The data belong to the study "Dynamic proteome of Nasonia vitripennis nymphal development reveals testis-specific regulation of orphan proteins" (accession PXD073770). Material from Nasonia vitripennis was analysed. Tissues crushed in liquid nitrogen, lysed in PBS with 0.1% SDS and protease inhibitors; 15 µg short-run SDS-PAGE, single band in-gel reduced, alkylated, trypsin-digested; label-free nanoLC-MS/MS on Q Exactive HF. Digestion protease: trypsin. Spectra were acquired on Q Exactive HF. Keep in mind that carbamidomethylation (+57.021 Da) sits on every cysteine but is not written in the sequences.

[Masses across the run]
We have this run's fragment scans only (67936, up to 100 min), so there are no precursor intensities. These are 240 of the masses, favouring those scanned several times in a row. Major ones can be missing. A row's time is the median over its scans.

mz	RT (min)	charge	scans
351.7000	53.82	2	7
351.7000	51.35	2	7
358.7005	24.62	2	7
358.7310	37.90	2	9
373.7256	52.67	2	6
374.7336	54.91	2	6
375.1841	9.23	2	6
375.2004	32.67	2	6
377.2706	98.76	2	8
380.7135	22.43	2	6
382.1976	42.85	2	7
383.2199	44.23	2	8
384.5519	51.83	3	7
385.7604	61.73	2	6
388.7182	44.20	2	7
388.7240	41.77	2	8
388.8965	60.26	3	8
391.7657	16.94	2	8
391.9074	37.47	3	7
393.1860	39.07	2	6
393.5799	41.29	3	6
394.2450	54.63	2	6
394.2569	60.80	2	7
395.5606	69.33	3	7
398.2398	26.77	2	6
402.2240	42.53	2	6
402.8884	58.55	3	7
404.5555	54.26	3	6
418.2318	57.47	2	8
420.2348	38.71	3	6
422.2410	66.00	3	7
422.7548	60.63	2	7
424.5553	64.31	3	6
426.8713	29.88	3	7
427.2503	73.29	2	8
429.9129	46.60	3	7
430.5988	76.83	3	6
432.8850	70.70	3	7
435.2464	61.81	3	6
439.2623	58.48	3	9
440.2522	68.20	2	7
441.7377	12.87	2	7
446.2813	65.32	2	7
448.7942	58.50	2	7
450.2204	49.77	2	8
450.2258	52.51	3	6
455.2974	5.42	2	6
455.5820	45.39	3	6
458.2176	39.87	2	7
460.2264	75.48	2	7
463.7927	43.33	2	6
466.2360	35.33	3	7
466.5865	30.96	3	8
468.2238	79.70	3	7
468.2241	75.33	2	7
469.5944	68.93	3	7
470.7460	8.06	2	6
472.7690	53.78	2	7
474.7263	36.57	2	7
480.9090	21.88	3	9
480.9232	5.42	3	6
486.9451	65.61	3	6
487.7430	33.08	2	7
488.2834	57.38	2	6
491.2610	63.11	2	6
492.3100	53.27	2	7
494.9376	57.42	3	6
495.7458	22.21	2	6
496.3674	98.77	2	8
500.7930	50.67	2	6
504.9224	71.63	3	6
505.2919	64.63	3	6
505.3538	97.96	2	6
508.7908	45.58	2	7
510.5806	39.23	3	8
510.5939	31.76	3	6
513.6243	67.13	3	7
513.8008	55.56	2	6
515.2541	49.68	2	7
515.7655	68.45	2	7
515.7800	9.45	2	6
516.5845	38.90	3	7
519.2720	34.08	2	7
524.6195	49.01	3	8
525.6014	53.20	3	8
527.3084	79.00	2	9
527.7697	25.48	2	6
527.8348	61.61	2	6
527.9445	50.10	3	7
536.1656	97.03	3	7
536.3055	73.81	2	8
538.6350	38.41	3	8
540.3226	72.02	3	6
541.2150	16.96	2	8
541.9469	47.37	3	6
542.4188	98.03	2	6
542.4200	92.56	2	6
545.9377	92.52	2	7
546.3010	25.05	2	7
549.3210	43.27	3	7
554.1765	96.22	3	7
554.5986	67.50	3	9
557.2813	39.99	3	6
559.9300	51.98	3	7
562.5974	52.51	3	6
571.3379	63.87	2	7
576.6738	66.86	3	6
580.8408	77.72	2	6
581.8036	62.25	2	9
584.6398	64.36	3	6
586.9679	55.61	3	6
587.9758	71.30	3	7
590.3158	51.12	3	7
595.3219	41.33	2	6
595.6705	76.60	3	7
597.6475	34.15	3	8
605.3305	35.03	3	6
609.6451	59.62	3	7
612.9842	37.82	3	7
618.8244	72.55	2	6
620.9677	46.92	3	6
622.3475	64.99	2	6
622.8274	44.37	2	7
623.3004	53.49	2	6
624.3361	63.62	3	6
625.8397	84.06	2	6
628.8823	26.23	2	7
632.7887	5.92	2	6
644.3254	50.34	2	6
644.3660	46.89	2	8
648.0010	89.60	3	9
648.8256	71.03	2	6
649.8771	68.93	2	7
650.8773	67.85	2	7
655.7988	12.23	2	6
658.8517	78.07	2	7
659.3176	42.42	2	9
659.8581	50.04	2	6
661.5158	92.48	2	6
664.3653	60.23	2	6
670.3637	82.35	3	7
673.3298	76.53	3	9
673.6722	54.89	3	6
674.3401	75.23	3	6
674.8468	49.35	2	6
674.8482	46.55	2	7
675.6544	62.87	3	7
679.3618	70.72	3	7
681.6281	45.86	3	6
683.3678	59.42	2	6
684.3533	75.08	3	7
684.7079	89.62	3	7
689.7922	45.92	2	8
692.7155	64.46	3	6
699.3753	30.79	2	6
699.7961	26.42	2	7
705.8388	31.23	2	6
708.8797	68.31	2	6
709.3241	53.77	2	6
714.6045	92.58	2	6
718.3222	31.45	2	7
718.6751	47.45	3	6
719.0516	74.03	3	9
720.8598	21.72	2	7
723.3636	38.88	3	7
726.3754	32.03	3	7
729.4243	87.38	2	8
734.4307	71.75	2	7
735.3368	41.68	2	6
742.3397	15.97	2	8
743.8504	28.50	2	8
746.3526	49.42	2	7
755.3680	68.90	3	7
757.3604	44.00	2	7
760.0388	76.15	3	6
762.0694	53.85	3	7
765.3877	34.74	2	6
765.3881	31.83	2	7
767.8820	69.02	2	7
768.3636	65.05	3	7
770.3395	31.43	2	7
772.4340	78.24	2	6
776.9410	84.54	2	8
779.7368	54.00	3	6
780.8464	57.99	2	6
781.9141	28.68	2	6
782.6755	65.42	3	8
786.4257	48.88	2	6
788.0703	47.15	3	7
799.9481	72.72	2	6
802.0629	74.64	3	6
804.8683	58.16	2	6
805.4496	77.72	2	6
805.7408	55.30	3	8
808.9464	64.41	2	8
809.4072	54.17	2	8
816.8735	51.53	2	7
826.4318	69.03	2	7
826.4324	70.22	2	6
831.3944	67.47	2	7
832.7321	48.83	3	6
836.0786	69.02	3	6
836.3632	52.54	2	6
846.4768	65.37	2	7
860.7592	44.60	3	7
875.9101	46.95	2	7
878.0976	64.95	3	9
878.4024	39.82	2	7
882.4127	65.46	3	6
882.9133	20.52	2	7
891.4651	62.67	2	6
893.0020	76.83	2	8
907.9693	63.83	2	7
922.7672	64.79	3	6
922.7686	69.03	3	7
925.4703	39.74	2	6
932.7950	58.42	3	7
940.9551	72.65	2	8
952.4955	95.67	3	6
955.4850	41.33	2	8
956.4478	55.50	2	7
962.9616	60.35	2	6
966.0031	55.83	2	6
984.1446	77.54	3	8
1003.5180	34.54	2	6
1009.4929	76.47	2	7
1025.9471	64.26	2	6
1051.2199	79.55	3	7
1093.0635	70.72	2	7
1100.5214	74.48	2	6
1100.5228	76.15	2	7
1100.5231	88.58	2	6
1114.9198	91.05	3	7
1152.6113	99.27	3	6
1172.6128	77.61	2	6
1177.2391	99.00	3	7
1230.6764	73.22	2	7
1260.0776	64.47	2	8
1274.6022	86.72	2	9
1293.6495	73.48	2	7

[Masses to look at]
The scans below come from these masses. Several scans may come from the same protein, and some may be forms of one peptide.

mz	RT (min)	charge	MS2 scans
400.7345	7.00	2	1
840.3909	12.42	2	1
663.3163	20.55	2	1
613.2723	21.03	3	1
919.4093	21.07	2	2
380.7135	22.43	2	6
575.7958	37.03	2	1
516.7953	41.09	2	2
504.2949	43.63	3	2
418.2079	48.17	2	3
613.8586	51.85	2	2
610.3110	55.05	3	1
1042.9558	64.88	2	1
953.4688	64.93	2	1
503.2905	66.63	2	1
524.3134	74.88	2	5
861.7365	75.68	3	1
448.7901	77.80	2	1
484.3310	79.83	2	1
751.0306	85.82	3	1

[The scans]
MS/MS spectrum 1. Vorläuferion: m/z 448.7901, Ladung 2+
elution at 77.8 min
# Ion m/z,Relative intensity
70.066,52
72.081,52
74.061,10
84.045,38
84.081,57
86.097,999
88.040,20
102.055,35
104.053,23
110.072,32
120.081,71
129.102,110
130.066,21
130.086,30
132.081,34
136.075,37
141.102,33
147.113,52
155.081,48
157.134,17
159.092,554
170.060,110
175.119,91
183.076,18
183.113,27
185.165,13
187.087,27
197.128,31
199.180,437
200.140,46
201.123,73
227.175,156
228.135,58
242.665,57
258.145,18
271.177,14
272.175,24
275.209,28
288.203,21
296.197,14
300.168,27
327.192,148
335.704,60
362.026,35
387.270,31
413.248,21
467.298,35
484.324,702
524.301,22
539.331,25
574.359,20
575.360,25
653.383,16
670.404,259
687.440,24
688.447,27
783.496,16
Likeliest peptide: LLWPVIR
P(correct): 0.99
Protein: Bifunctional coenzyme A synthase (A0A7M7HDD9)
Fragment ions: 70.066 -> immonium P | 72.081 -> immonium V | 86.097 -> immonium L/I | 159.092 -> immonium W | 175.119 -> y1 | 197.128 -> internal PV | 199.180 -> a2 | 227.175 -> b2 | 242.665 -> y4++ | 271.177 -> y2-NH3 | 272.175 -> internal LW-CO | 288.203 -> y2 | 300.168 -> internal LW | 327.192 -> y5-NH3++ | 335.704 -> y5++ | 387.270 -> y3 | 413.248 -> b3 | 467.298 -> y4-NH3 | 484.324 -> y4 | 653.383 -> y5-NH3 | 670.404 -> y5 | 783.496 -> y6

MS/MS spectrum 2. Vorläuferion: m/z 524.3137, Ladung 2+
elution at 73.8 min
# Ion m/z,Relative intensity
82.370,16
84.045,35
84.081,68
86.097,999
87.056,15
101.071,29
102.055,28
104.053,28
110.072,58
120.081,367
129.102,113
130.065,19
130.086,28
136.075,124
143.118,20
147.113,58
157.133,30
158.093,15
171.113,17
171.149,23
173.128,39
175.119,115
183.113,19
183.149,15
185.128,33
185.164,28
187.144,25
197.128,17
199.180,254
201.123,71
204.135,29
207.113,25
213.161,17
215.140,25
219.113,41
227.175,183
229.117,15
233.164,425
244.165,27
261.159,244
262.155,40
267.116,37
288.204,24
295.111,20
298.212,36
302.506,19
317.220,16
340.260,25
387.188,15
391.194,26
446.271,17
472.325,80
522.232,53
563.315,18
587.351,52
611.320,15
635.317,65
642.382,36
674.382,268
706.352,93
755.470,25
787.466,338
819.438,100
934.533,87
Likeliest peptide: IFISDAILR
P(correct): 0.99
Protein: Bifunctional coenzyme A synthase (A0A7M7HDD9)
Fragment ions: 86.097 -> immonium L/I | 120.081 -> immonium F | 157.133 -> internal AI-CO | 158.093 -> y1-NH3 | 173.128 -> internal IS-CO | 175.119 -> y1 | 183.113 -> internal IS-H2O | 185.128 -> internal AI | 199.180 -> internal IL-CO | 201.123 -> internal IS | 227.175 -> internal IL | 233.164 -> a2 | 261.159 -> b2 | 288.204 -> y2 | 298.212 -> internal AIL | 387.188 -> internal ISDA | 472.325 -> y4 | 587.351 -> y5 | 674.382 -> y6 | 787.466 -> y7 | 934.533 -> y8

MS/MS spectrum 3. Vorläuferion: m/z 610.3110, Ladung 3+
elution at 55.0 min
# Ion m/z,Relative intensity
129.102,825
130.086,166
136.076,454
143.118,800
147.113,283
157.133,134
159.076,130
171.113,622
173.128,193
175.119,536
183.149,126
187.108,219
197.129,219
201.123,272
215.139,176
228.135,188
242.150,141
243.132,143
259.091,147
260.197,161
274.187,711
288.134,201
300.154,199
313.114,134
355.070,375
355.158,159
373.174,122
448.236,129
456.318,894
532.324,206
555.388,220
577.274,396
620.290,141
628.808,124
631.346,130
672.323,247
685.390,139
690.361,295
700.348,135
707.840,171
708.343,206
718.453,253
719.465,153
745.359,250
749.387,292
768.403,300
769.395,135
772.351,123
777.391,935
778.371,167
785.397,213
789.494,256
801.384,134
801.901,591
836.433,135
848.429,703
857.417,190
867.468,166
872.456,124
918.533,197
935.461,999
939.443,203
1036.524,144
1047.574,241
Likeliest peptide: LGLEASGTCAVHLEDVR selected as M+2
P(correct): 0.99
Protein: Short/branched chain specific acyl-CoA dehydrogenase, mitochondrial (A0A7M7H8I1)
Fragment ions: 143.118 -> a2 | 171.113 -> b2 | 175.119 -> y1 | 274.187 -> y2 | 300.154 -> internal GLE | 620.290 -> y11-NH3++ | 628.808 -> y11++ | 631.346 -> y5 | 672.323 -> y12++ | 707.840 -> y13++ | 708.343 -> y13++ 13C | 768.403 -> y6 | 857.417 -> y16++ | 867.468 -> y7

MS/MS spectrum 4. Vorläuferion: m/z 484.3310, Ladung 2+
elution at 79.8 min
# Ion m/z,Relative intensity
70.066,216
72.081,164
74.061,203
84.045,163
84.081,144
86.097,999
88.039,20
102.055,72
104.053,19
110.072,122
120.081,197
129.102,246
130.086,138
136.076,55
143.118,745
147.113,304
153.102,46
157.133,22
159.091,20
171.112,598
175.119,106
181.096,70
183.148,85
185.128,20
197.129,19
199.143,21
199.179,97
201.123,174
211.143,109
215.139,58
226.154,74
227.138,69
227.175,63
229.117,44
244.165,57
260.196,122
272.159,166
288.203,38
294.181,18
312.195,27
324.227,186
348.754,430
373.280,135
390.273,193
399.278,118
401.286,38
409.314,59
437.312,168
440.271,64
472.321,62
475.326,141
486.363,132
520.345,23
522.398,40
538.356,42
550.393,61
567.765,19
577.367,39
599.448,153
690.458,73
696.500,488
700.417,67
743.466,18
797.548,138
Likeliest peptide: GLTPLILLK
P(correct): 0.99
Protein: Symplekin (100115565, A0A7M7G2E2)
Fragment ions: 70.066 -> immonium P | 74.061 -> immonium T | 84.081 -> immonium K-NH3 | 86.097 -> immonium L/I | 129.102 -> y1-H2O | 130.086 -> y1-NH3 | 143.118 -> a2 | 147.113 -> y1 | 153.102 -> b2-H2O | 171.112 -> b2 | 183.148 -> internal PL-CO | 197.129 -> internal LT-H2O | 199.179 -> internal LI-CO | 211.143 -> internal PL | 215.139 -> internal LT | 227.175 -> internal LI | 244.165 -> a3 | 260.196 -> y2 | 272.159 -> b3 | 324.227 -> internal PLI | 348.754 -> y6++ | 373.280 -> y3 | 390.273 -> y7-H2O++ | 399.278 -> y7++ | 437.312 -> internal PLIL | 475.326 -> p-H2O++ | 486.363 -> y4 | 550.393 -> internal PLILL | 577.367 -> b6-H2O | 599.448 -> y5 | 690.458 -> b7-H2O | 696.500 -> y6 | 797.548 -> y7

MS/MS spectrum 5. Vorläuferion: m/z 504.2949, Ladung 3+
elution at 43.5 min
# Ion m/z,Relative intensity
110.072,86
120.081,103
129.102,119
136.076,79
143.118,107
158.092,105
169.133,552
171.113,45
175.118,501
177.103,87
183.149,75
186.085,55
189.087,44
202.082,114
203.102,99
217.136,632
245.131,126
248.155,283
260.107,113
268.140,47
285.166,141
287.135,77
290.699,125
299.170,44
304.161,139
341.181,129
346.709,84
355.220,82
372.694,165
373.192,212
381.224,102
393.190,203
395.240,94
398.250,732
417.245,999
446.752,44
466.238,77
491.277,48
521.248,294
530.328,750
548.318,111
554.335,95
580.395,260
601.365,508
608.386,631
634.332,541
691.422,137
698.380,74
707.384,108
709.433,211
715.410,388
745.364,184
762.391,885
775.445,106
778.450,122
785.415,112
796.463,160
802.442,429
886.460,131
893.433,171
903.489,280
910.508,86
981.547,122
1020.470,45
Likeliest peptide: QRIPITSNAIIER
P(correct): 0.98
Protein: Large ribosomal subunit protein uL30 (100122272, A0A7M7QV56)
Fragment ions: 158.092 -> y1-NH3 | 175.118 -> y1 | 186.085 -> internal NA | 189.087 -> internal TS | 202.082 -> internal SN | 248.155 -> b4++ | 268.140 -> b2-NH3 | 285.166 -> b2 | 287.135 -> y2-NH3 | 299.170 -> internal NAI | 304.161 -> y2 | 346.709 -> b6-NH3++ | 355.220 -> b6++ | 381.224 -> b3-NH3 | 398.250 -> b3 | 417.245 -> y3 | 446.752 -> b8-H2O++ | 491.277 -> b9++ | 530.328 -> y4 | 580.395 -> a5 | 601.365 -> y5 | 608.386 -> b5 | 691.422 -> b6-H2O | 698.380 -> y6-NH3 | 709.433 -> b6 | 715.410 -> y6 | 778.450 -> b7-H2O | 785.415 -> y7-NH3 | 796.463 -> b7 | 802.442 -> y7 | 886.460 -> y8-NH3 | 903.489 -> y8 | 910.508 -> b8 | 981.547 -> b9
Likely co-fragmented peptide: LMQLQSMR, charge 2, m/z 503.76; its peaks: 245.131 -> b2 | 373.192 -> b3 | 393.190 -> y3 | 521.248 -> y4 | 634.332 -> y5 | 762.391 -> y6 | 893.433 -> y7

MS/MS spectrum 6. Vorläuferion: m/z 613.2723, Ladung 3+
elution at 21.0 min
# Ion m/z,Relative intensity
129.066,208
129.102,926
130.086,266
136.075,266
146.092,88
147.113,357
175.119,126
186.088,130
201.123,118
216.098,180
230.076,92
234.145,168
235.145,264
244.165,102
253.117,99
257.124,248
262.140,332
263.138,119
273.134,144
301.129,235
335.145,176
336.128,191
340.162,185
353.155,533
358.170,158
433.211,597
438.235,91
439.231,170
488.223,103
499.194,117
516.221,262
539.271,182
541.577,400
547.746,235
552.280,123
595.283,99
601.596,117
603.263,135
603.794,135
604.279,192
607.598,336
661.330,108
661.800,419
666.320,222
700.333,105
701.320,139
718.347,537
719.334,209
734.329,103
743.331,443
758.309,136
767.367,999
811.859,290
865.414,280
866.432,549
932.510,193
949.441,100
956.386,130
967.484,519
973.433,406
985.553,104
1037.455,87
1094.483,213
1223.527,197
Likeliest peptide: TNHYVEGGDFGNREDK
P(correct): 0.99
Protein: Large ribosomal subunit protein uL30 (100122272, A0A7M7QV56)
Fragment ions: 129.102 -> y1-H2O | 130.086 -> y1-NH3 | 136.075 -> immonium Y | 147.113 -> y1 | 216.098 -> b2 | 230.076 -> internal GGD | 235.145 -> internal YV-CO | 262.140 -> y2 | 263.138 -> internal YV | 273.134 -> internal HY-CO | 301.129 -> internal HY | 335.145 -> b3-H2O | 336.128 -> b3-NH3 | 353.155 -> b3 | 433.211 -> y7++ | 488.223 -> a4 | 499.194 -> b4-NH3 | 516.221 -> b4 | 541.577 -> y14+++ | 547.746 -> y10++ | 603.263 -> y11-H2O++ | 607.598 -> p-NH3+++ | 661.330 -> y5 | 661.800 -> y12++ | 700.333 -> y6-H2O | 701.320 -> y6-NH3 | 718.347 -> y6 | 734.329 -> y13-H2O++ | 743.331 -> y13++ | 811.859 -> y14++ | 865.414 -> y7 | 1037.455 -> y9 | 1094.483 -> y10 | 1223.527 -> y11
Likely co-fragmented peptide: AGQTVTNNGFSK, charge 2, m/z 612.30; its peaks: 129.066 -> b2 | 234.145 -> y2 | 257.124 -> b3 | 358.170 -> b4 | 438.235 -> y4 | 552.280 -> y5 | 666.320 -> y6 | 767.367 -> y7 | 866.432 -> y8 | 967.484 -> y9

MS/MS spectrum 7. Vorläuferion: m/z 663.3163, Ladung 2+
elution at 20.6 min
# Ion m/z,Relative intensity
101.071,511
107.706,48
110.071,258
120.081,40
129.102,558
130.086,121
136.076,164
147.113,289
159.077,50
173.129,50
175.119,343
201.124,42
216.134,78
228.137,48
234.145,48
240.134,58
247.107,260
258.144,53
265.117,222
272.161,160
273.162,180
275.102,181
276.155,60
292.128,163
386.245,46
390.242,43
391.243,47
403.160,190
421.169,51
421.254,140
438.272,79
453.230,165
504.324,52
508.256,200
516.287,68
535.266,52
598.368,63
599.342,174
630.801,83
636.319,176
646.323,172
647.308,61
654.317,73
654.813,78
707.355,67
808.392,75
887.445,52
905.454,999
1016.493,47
Likeliest peptide: EYQPTATADTTK
P(correct): 0.99
Protein: Symplekin (100115565, A0A7M7G2E2)
Fragment ions: 101.071 -> immonium Q | 129.102 -> y1-H2O | 130.086 -> y1-NH3 | 136.076 -> immonium Y | 147.113 -> y1 | 265.117 -> a2 | 275.102 -> b2-H2O | 292.128 -> internal YQ | 403.160 -> b3-H2O | 421.169 -> b3 | 453.230 -> y9++ | 508.256 -> y10-H2O++ | 535.266 -> y5 | 636.319 -> y6 | 654.317 -> p-H2O++ | 654.813 -> p-H2O++ 13C | 707.355 -> y7 | 808.392 -> y8 | 887.445 -> y9-H2O | 905.454 -> y9 | 1016.493 -> y10-NH3

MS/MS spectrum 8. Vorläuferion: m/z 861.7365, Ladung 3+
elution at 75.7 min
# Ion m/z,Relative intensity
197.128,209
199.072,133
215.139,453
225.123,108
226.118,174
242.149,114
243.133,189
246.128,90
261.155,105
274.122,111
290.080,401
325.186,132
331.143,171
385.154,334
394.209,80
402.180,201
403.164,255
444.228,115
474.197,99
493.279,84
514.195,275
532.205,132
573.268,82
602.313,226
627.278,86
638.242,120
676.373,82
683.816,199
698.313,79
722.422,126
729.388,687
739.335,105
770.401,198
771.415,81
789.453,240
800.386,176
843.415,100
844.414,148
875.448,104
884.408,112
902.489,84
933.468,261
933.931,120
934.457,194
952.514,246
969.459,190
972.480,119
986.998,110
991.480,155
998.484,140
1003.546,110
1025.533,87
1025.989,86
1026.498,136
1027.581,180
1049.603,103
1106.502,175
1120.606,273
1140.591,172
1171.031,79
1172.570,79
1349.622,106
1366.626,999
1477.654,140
Likeliest peptide: no confident match
Part of the spectrum fits: EICEIAVCLQPYDFDPNEKNK, charge 3, m/z 861.40; its peaks: 243.133 -> b2 | 261.155 -> y2 | 403.164 -> b3 | 532.205 -> b4 | 729.388 -> y6 | 844.414 -> y7 | 991.480 -> y8 | 1366.626 -> y11

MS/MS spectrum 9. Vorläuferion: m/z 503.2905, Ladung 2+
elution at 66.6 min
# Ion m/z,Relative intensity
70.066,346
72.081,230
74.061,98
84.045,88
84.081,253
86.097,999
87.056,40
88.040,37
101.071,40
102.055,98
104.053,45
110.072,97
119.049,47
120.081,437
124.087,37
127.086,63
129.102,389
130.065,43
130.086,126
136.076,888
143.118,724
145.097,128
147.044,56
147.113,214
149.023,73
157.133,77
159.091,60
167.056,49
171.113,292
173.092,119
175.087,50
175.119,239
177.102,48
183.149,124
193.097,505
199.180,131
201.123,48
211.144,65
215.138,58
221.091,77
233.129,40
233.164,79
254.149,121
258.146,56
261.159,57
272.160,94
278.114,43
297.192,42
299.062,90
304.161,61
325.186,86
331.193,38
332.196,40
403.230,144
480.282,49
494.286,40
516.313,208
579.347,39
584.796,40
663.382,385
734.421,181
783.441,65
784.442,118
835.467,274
Likeliest peptide: GITAFLVER
P(correct): 0.99
Protein: Short/branched chain specific acyl-CoA dehydrogenase, mitochondrial (A0A7M7H8I1)
Fragment ions: 72.081 -> immonium V | 74.061 -> immonium T | 84.045 -> immonium E-H2O | 86.097 -> immonium L/I | 102.055 -> immonium E | 120.081 -> immonium F | 143.118 -> a2 | 145.097 -> internal TA-CO | 171.113 -> b2 | 173.092 -> internal TA | 175.119 -> y1 | 215.138 -> internal IT | 233.164 -> internal FL-CO | 254.149 -> b3-H2O | 261.159 -> internal FL | 272.160 -> b3 | 304.161 -> y2 | 325.186 -> b4-H2O | 332.196 -> y5++ | 403.230 -> y3 | 494.286 -> p-H2O++ | 516.313 -> y4 | 663.382 -> y5 | 734.421 -> y6 | 835.467 -> y7

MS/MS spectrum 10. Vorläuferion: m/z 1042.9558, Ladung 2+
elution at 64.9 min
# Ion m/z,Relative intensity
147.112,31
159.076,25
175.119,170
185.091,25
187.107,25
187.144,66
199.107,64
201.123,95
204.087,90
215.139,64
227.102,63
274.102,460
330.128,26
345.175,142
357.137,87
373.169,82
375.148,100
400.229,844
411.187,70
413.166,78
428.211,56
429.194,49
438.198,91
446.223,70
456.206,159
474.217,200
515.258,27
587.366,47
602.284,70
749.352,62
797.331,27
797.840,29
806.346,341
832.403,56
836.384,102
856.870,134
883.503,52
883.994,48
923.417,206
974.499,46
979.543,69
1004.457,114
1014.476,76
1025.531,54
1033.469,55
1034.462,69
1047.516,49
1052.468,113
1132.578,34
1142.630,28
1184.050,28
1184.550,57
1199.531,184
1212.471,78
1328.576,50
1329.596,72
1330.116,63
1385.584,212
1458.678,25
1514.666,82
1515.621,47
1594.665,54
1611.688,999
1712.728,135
Likeliest peptide: TGDVTPEGEFESSFSDPQR
P(correct): 0.99
Protein: Acyl-coenzyme A oxidase (A0A7M7HHN5)
Fragment ions: 159.076 -> b2 | 175.119 -> y1 | 199.107 -> internal TP | 201.123 -> internal VT | 227.102 -> internal PE | 274.102 -> b3 | 345.175 -> a4 | 373.169 -> b4 | 400.229 -> y3 | 413.166 -> internal PEGE | 446.223 -> a5 | 456.206 -> b5-H2O | 474.217 -> b5 | 515.258 -> y4 | 602.284 -> y5 | 749.352 -> y6 | 797.331 -> y14-H2O++ | 797.840 -> y14-NH3++ | 806.346 -> y14++ | 836.384 -> y7 | 856.870 -> y15++ | 923.417 -> y8 | 1052.468 -> y9 | 1199.531 -> y10 | 1328.576 -> y11 | 1385.584 -> y12 | 1594.665 -> y14-NH3 | 1611.688 -> y14 | 1712.728 -> y15

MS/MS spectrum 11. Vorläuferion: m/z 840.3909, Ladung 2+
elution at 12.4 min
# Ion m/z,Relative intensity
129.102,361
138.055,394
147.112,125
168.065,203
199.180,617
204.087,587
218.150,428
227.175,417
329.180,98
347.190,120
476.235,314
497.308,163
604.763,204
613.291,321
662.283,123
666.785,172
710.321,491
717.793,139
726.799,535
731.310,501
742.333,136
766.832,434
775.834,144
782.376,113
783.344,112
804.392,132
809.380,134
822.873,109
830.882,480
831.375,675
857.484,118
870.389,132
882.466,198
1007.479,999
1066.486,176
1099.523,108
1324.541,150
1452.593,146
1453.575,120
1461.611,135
Likeliest peptide: LLEDSNHQEHEEAK selected as M+1
P(correct): 0.99
Protein: Bifunctional coenzyme A synthase (A0A7M7HDD9)
Fragment ions: 129.102 -> y1-H2O | 147.112 -> y1 | 199.180 -> a2 | 218.150 -> y2 | 227.175 -> b2 | 329.180 -> y3-H2O | 347.190 -> y3 | 476.235 -> y4 | 604.763 -> y10++ | 613.291 -> y5 | 662.283 -> y11++ | 666.785 -> b11++ | 717.793 -> y12-H2O++ | 726.799 -> y12++ | 731.310 -> b12++ | 742.333 -> y6 | 766.832 -> b13++ | 783.344 -> y13++ | 809.380 -> b7 | 830.882 -> p-H2O++ | 831.375 -> p-NH3++ | 870.389 -> y7 | 1066.486 -> b9 | 1452.593 -> y12 | 1461.611 -> b12

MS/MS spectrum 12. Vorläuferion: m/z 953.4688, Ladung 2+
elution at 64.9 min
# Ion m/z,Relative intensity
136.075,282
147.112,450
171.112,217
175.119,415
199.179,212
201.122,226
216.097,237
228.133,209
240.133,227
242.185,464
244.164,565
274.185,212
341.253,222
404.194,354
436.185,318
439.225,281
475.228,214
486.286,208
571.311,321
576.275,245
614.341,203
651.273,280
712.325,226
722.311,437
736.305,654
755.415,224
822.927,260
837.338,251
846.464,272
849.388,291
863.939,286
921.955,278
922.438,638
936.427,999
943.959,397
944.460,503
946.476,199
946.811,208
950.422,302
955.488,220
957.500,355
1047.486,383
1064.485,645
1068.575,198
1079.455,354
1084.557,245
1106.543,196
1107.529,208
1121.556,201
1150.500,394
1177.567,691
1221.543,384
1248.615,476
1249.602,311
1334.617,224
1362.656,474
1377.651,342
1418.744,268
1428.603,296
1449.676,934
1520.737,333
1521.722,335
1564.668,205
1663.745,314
Likeliest peptide: GLGSAASNALQSICTACPK
P(correct): 0.90
Protein: Transportin-3 (100118891, A0A7M7G4E1)
Fragment ions: 147.112 -> y1 | 171.112 -> b2 | 201.122 -> internal SI | 216.097 -> internal QS | 228.133 -> b3 | 244.164 -> y2 | 404.194 -> y3 | 439.225 -> b6-H2O | 475.228 -> y4 | 576.275 -> y5 | 712.325 -> b9-NH3 | 736.305 -> y6 | 849.388 -> y7 | 936.427 -> y8 | 944.460 -> p-H2O++ | 1064.485 -> y9 | 1177.567 -> y10 | 1248.615 -> y11 | 1362.656 -> y12 | 1449.676 -> y13 | 1520.737 -> y14

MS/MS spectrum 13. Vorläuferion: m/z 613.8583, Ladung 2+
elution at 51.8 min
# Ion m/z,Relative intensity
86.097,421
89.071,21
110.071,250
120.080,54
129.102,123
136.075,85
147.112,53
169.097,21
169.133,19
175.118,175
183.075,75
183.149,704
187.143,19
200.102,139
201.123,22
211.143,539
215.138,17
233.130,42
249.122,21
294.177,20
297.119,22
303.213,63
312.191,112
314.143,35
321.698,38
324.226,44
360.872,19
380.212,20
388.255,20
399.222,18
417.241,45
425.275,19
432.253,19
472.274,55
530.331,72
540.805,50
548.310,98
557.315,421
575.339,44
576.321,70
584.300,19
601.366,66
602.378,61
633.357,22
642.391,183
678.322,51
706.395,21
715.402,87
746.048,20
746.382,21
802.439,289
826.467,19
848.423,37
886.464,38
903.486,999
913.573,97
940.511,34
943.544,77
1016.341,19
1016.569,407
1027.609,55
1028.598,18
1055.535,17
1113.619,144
Compared with scan 5, this peptide measures about 284.16 Da lighter. Shared peaks include scan 5's y1, y3, y4, y5, y6, y7 and y8. Moved by the same mass: that scan's b5 to 324.226 (b3 here), b6 to 425.275 (b4 here).
Likeliest peptide: IPITSNAIIER
P(correct): 0.99
Protein: Large ribosomal subunit protein uL30 (100122272, A0A7M7QV56)
Fragment ions: 86.097 -> immonium L/I | 175.118 -> y1 | 183.149 -> a2 | 187.143 -> internal IT-CO | 211.143 -> b2 | 215.138 -> internal IT | 312.191 -> internal PIT | 324.226 -> b3 | 399.222 -> internal PITS | 417.241 -> y3 | 425.275 -> b4 | 530.331 -> y4 | 548.310 -> y10-H2O++ | 557.315 -> y10++ | 584.300 -> internal PITSNA | 601.366 -> y5 | 715.402 -> y6 | 802.439 -> y7 | 886.464 -> y8-NH3 | 903.486 -> y8 | 1016.569 -> y9 | 1113.619 -> y10

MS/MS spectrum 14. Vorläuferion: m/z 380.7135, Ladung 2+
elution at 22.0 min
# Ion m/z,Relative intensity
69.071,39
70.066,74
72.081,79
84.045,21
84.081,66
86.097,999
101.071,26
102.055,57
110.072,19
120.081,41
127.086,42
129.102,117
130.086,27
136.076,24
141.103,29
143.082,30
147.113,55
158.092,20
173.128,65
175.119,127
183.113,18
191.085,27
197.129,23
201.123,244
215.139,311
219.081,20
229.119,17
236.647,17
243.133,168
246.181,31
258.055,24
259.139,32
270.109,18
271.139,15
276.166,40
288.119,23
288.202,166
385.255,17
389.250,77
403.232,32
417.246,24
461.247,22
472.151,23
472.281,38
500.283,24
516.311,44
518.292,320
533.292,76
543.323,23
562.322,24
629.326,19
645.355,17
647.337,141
Likeliest peptide: none found

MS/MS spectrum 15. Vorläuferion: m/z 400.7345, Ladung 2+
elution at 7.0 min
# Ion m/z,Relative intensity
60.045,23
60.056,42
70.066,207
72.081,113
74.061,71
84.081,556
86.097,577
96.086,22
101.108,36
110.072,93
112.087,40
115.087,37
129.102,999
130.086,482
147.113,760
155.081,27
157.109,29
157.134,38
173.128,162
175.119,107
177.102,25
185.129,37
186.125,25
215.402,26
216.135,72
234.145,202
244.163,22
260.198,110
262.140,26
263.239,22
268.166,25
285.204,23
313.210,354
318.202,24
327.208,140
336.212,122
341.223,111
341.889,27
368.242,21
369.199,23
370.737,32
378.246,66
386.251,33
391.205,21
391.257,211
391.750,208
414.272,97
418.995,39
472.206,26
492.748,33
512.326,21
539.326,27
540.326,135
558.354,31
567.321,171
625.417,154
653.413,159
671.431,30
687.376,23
Likeliest peptide: IARPESK
P(correct): 0.65
Protein: Short/branched chain specific acyl-CoA dehydrogenase, mitochondrial (A0A7M7H8I1), if the peptide is right
Fragment ions: 60.045 -> immonium S | 70.066 -> immonium P | 84.081 -> immonium K-NH3 | 86.097 -> immonium L/I | 101.108 -> immonium K | 112.087 -> immonium R-NH3 | 129.102 -> y1-H2O | 130.086 -> y1-NH3 | 147.113 -> y1 | 157.134 -> a2 | 185.129 -> b2 | 216.135 -> y2-H2O | 234.145 -> y2 | 341.223 -> b3 | 539.326 -> a5 | 567.321 -> b5 | 687.376 -> y6

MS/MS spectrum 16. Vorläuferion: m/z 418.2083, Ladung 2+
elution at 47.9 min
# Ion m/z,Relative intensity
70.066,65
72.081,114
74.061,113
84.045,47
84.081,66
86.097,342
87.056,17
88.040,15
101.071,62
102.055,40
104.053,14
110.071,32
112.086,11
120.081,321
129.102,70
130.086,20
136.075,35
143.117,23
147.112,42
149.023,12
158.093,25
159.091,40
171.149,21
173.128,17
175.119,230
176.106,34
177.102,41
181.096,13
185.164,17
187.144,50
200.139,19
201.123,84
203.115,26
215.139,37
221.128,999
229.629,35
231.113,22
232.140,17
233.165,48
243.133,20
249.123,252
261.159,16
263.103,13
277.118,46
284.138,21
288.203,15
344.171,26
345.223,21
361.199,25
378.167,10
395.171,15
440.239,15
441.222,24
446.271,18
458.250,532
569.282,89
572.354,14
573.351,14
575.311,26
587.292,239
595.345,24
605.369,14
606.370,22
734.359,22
Likeliest peptide: no confident match

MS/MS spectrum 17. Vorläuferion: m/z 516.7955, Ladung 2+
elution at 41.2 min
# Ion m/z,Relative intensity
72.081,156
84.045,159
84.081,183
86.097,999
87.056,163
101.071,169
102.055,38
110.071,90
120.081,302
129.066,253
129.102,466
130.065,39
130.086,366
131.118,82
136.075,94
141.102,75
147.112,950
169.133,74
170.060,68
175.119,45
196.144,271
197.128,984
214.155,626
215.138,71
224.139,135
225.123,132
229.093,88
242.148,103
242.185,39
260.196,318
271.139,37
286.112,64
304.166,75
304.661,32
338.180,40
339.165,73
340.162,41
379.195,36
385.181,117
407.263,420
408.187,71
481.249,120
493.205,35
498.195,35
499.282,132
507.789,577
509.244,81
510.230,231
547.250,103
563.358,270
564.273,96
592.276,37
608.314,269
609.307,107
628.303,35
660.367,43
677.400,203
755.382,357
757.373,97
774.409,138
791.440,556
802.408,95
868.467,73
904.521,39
Likeliest peptide: QINNGVFIK
P(correct): 0.99
Protein: Large ribosomal subunit protein uL30 (100122272, A0A7M7QV56)
Fragment ions: 72.081 -> immonium V | 84.045 -> immonium Q-NH3 | 84.081 -> immonium K-NH3 | 86.097 -> immonium L/I | 87.056 -> immonium N | 101.071 -> a1 | 120.081 -> immonium F | 129.102 -> y1-H2O | 130.086 -> y1-NH3 | 147.112 -> y1 | 214.155 -> a2 | 224.139 -> b2-H2O | 225.123 -> b2-NH3 | 229.093 -> internal NN | 242.148 -> b2 | 242.185 -> y2-H2O | 260.196 -> y2 | 271.139 -> internal NGV | 286.112 -> internal NNG | 304.166 -> internal GVF | 338.180 -> b3-H2O | 339.165 -> b3-NH3 | 385.181 -> internal NNGV | 407.263 -> y3 | 507.789 -> p-H2O++ | 509.244 -> b5-H2O | 510.230 -> b5-NH3 | 563.358 -> y5 | 608.314 -> b6-H2O | 609.307 -> b6-NH3 | 660.367 -> y6-NH3 | 677.400 -> y6 | 755.382 -> b7-H2O | 774.409 -> y7-NH3 | 791.440 -> y7 | 868.467 -> b8-H2O | 904.521 -> y8

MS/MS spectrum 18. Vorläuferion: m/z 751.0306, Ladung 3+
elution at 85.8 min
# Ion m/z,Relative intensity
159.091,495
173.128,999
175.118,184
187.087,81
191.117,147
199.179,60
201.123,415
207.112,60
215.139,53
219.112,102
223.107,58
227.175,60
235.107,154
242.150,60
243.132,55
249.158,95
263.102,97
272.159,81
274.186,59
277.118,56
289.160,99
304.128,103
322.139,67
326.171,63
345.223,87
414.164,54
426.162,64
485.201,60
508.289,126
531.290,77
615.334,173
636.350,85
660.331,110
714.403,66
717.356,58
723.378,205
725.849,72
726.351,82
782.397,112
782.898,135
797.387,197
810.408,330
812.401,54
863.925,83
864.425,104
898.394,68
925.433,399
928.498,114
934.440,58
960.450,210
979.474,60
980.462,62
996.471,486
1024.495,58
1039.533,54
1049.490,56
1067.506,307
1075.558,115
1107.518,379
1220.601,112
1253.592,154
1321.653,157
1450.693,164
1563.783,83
Likeliest peptide: SIASYYIETIFYHELENR selected as M+3
P(correct): 0.90
Not ruled out: AFGQAFEFVWAADSSQYAVR selected as M+1, probability 0.05
Protein: Cyclic GMP-AMP synthase (100114275, A0A7M7G0W7)
Fragment ions under the best match: 173.128 -> a2 | 175.118 -> y1 | 201.123 -> b2 | 215.139 -> internal TI | 243.132 -> internal IE | 272.159 -> b3 | 289.160 -> y2 | 304.128 -> internal ASY-H2O | 322.139 -> internal ASY | 414.164 -> internal SYY | 485.201 -> internal ASYY | 531.290 -> y4 | 660.331 -> y5 | 725.849 -> y11++ | 726.351 -> y11++ 13C | 782.397 -> y12++ | 782.898 -> y12++ 13C | 797.387 -> y6 | 863.925 -> y13++ | 864.425 -> y13++ 13C | 960.450 -> y7 | 980.462 -> b16++ | 1024.495 -> y16++ | 1107.518 -> y8 | 1220.601 -> y9 | 1321.653 -> y10 | 1450.693 -> y11 | 1563.783 -> y12

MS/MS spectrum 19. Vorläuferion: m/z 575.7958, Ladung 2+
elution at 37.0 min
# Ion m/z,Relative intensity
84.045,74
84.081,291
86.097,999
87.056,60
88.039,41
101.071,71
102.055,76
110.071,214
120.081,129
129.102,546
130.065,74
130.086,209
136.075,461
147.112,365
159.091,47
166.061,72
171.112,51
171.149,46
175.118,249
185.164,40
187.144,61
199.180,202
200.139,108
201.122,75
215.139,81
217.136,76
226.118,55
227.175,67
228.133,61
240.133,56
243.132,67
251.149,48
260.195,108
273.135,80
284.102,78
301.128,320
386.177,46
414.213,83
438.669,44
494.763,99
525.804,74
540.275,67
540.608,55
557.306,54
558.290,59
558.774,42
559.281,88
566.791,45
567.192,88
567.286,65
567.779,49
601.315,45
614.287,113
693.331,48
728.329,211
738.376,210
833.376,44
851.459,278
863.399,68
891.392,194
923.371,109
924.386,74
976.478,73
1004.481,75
Likeliest peptide: RNDLDNYLK
P(correct): 0.99
Protein: Cyclic GMP-AMP synthase (100114275, A0A7M7G0W7)
Fragment ions: 84.081 -> immonium K-NH3 | 86.097 -> immonium L/I | 87.056 -> immonium N | 88.039 -> immonium D | 129.102 -> y1-H2O | 130.086 -> y1-NH3 | 136.075 -> immonium Y | 147.112 -> y1 | 260.195 -> y2 | 386.177 -> b3 | 566.791 -> p-H2O++ | 567.286 -> p-NH3++ | 614.287 -> b5 | 728.329 -> b6 | 863.399 -> a7 | 891.392 -> b7 | 976.478 -> y8-H2O | 1004.481 -> b8

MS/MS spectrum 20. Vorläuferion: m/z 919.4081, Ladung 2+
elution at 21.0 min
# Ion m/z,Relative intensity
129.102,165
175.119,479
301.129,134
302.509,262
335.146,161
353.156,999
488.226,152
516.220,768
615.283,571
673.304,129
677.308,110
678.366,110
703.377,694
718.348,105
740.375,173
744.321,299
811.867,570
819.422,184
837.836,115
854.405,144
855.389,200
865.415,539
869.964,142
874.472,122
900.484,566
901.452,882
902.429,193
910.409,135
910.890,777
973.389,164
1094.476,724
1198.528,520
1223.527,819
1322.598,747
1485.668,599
The same neutral mass as scan 6, in a different charge state and at about the same time. Recurring here: that scan's b3, b4, y6, y7, y10, y11 and y14++.
Likeliest peptide: TNHYVEGGDFGNREDK
P(correct): 0.90
Protein: Large ribosomal subunit protein uL30 (100122272, A0A7M7QV56)
Fragment ions: 129.102 -> y1-H2O | 301.129 -> internal HY | 335.146 -> b3-H2O | 353.156 -> b3 | 488.226 -> a4 | 516.220 -> b4 | 615.283 -> b5 | 718.348 -> y6 | 744.321 -> b6 | 811.867 -> y14++ | 837.836 -> b15-NH3++ | 865.415 -> y7 | 910.409 -> p-H2O++ | 910.890 -> p-NH3++ | 973.389 -> b9 | 1094.476 -> y10 | 1223.527 -> y11 | 1322.598 -> y12 | 1485.668 -> y13

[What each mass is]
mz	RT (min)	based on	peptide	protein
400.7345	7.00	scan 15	IARPESK (uncertain)	Short/branched chain specific acyl-CoA dehydrogenase, mitochondrial (A0A7M7H8I1), if the peptide is right
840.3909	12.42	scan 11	LLEDSNHQEHEEAK selected as M+1	Bifunctional coenzyme A synthase (A0A7M7HDD9)
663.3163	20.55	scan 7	EYQPTATADTTK	Symplekin (A0A7M7G2E2)
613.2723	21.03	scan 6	TNHYVEGGDFGNREDK	Large ribosomal subunit protein uL30 (A0A7M7QV56)
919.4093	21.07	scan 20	TNHYVEGGDFGNREDK	Large ribosomal subunit protein uL30 (A0A7M7QV56)
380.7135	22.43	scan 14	not assigned	-
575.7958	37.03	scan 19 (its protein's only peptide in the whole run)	RNDLDNYLK	Cyclic GMP-AMP synthase (A0A7M7G0W7) (rests on one peptide)
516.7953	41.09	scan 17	QINNGVFIK	Large ribosomal subunit protein uL30 (A0A7M7QV56)
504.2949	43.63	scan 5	QRIPITSNAIIER	Large ribosomal subunit protein uL30 (A0A7M7QV56)
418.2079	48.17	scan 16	not assigned	-
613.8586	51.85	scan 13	IPITSNAIIER	Large ribosomal subunit protein uL30 (A0A7M7QV56)
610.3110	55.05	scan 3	LGLEASGTCAVHLEDVR selected as M+2	Short/branched chain specific acyl-CoA dehydrogenase, mitochondrial (A0A7M7H8I1)
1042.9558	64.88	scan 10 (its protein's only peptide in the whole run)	TGDVTPEGEFESSFSDPQR	Acyl-coenzyme A oxidase (A0A7M7HHN5) (rests on one peptide)
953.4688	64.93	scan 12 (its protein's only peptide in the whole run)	GLGSAASNALQSICTACPK	Transportin-3 (A0A7M7G4E1) (rests on one peptide)
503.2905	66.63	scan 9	GITAFLVER	Short/branched chain specific acyl-CoA dehydrogenase, mitochondrial (A0A7M7H8I1)
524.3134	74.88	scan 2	IFISDAILR	Bifunctional coenzyme A synthase (A0A7M7HDD9)
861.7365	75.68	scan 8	not assigned	-
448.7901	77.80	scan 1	LLWPVIR	Bifunctional coenzyme A synthase (A0A7M7HDD9)
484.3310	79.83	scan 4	GLTPLILLK	Symplekin (A0A7M7G2E2)
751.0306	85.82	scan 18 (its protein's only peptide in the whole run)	SIASYYIETIFYHELENR selected as M+3	Cyclic GMP-AMP synthase (A0A7M7G0W7) (rests on one peptide)

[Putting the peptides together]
- Scans 1, 2 and 11: 3 peptides of Bifunctional coenzyme A synthase (A0A7M7HDD9). These scans cover residues 173-181, 281-294 and 406-412 of its 525 residues.
- Scans 3 and 9: 2 peptides of Short/branched chain specific acyl-CoA dehydrogenase, mitochondrial (A0A7M7H8I1). These scans cover residues 215-223 and 237-253 of its 417 residues. Scan 15 may belong here too.
- Scans 4 and 7: 2 peptides of Symplekin (100115565, A0A7M7G2E2). These scans cover residues 410-421 and 663-671 of its 1112 residues.
- Scans 5, 6, 13, 17 and 20: 4 peptides of Large ribosomal subunit protein uL30 (100122272, A0A7M7QV56). These scans cover residues 136-144, 185-197 and 244-259 of its 268 residues.
- Scans 18 and 19: 2 peptides of Cyclic GMP-AMP synthase (100114275, A0A7M7G0W7). These scans cover residues 286-312 of its 418 residues.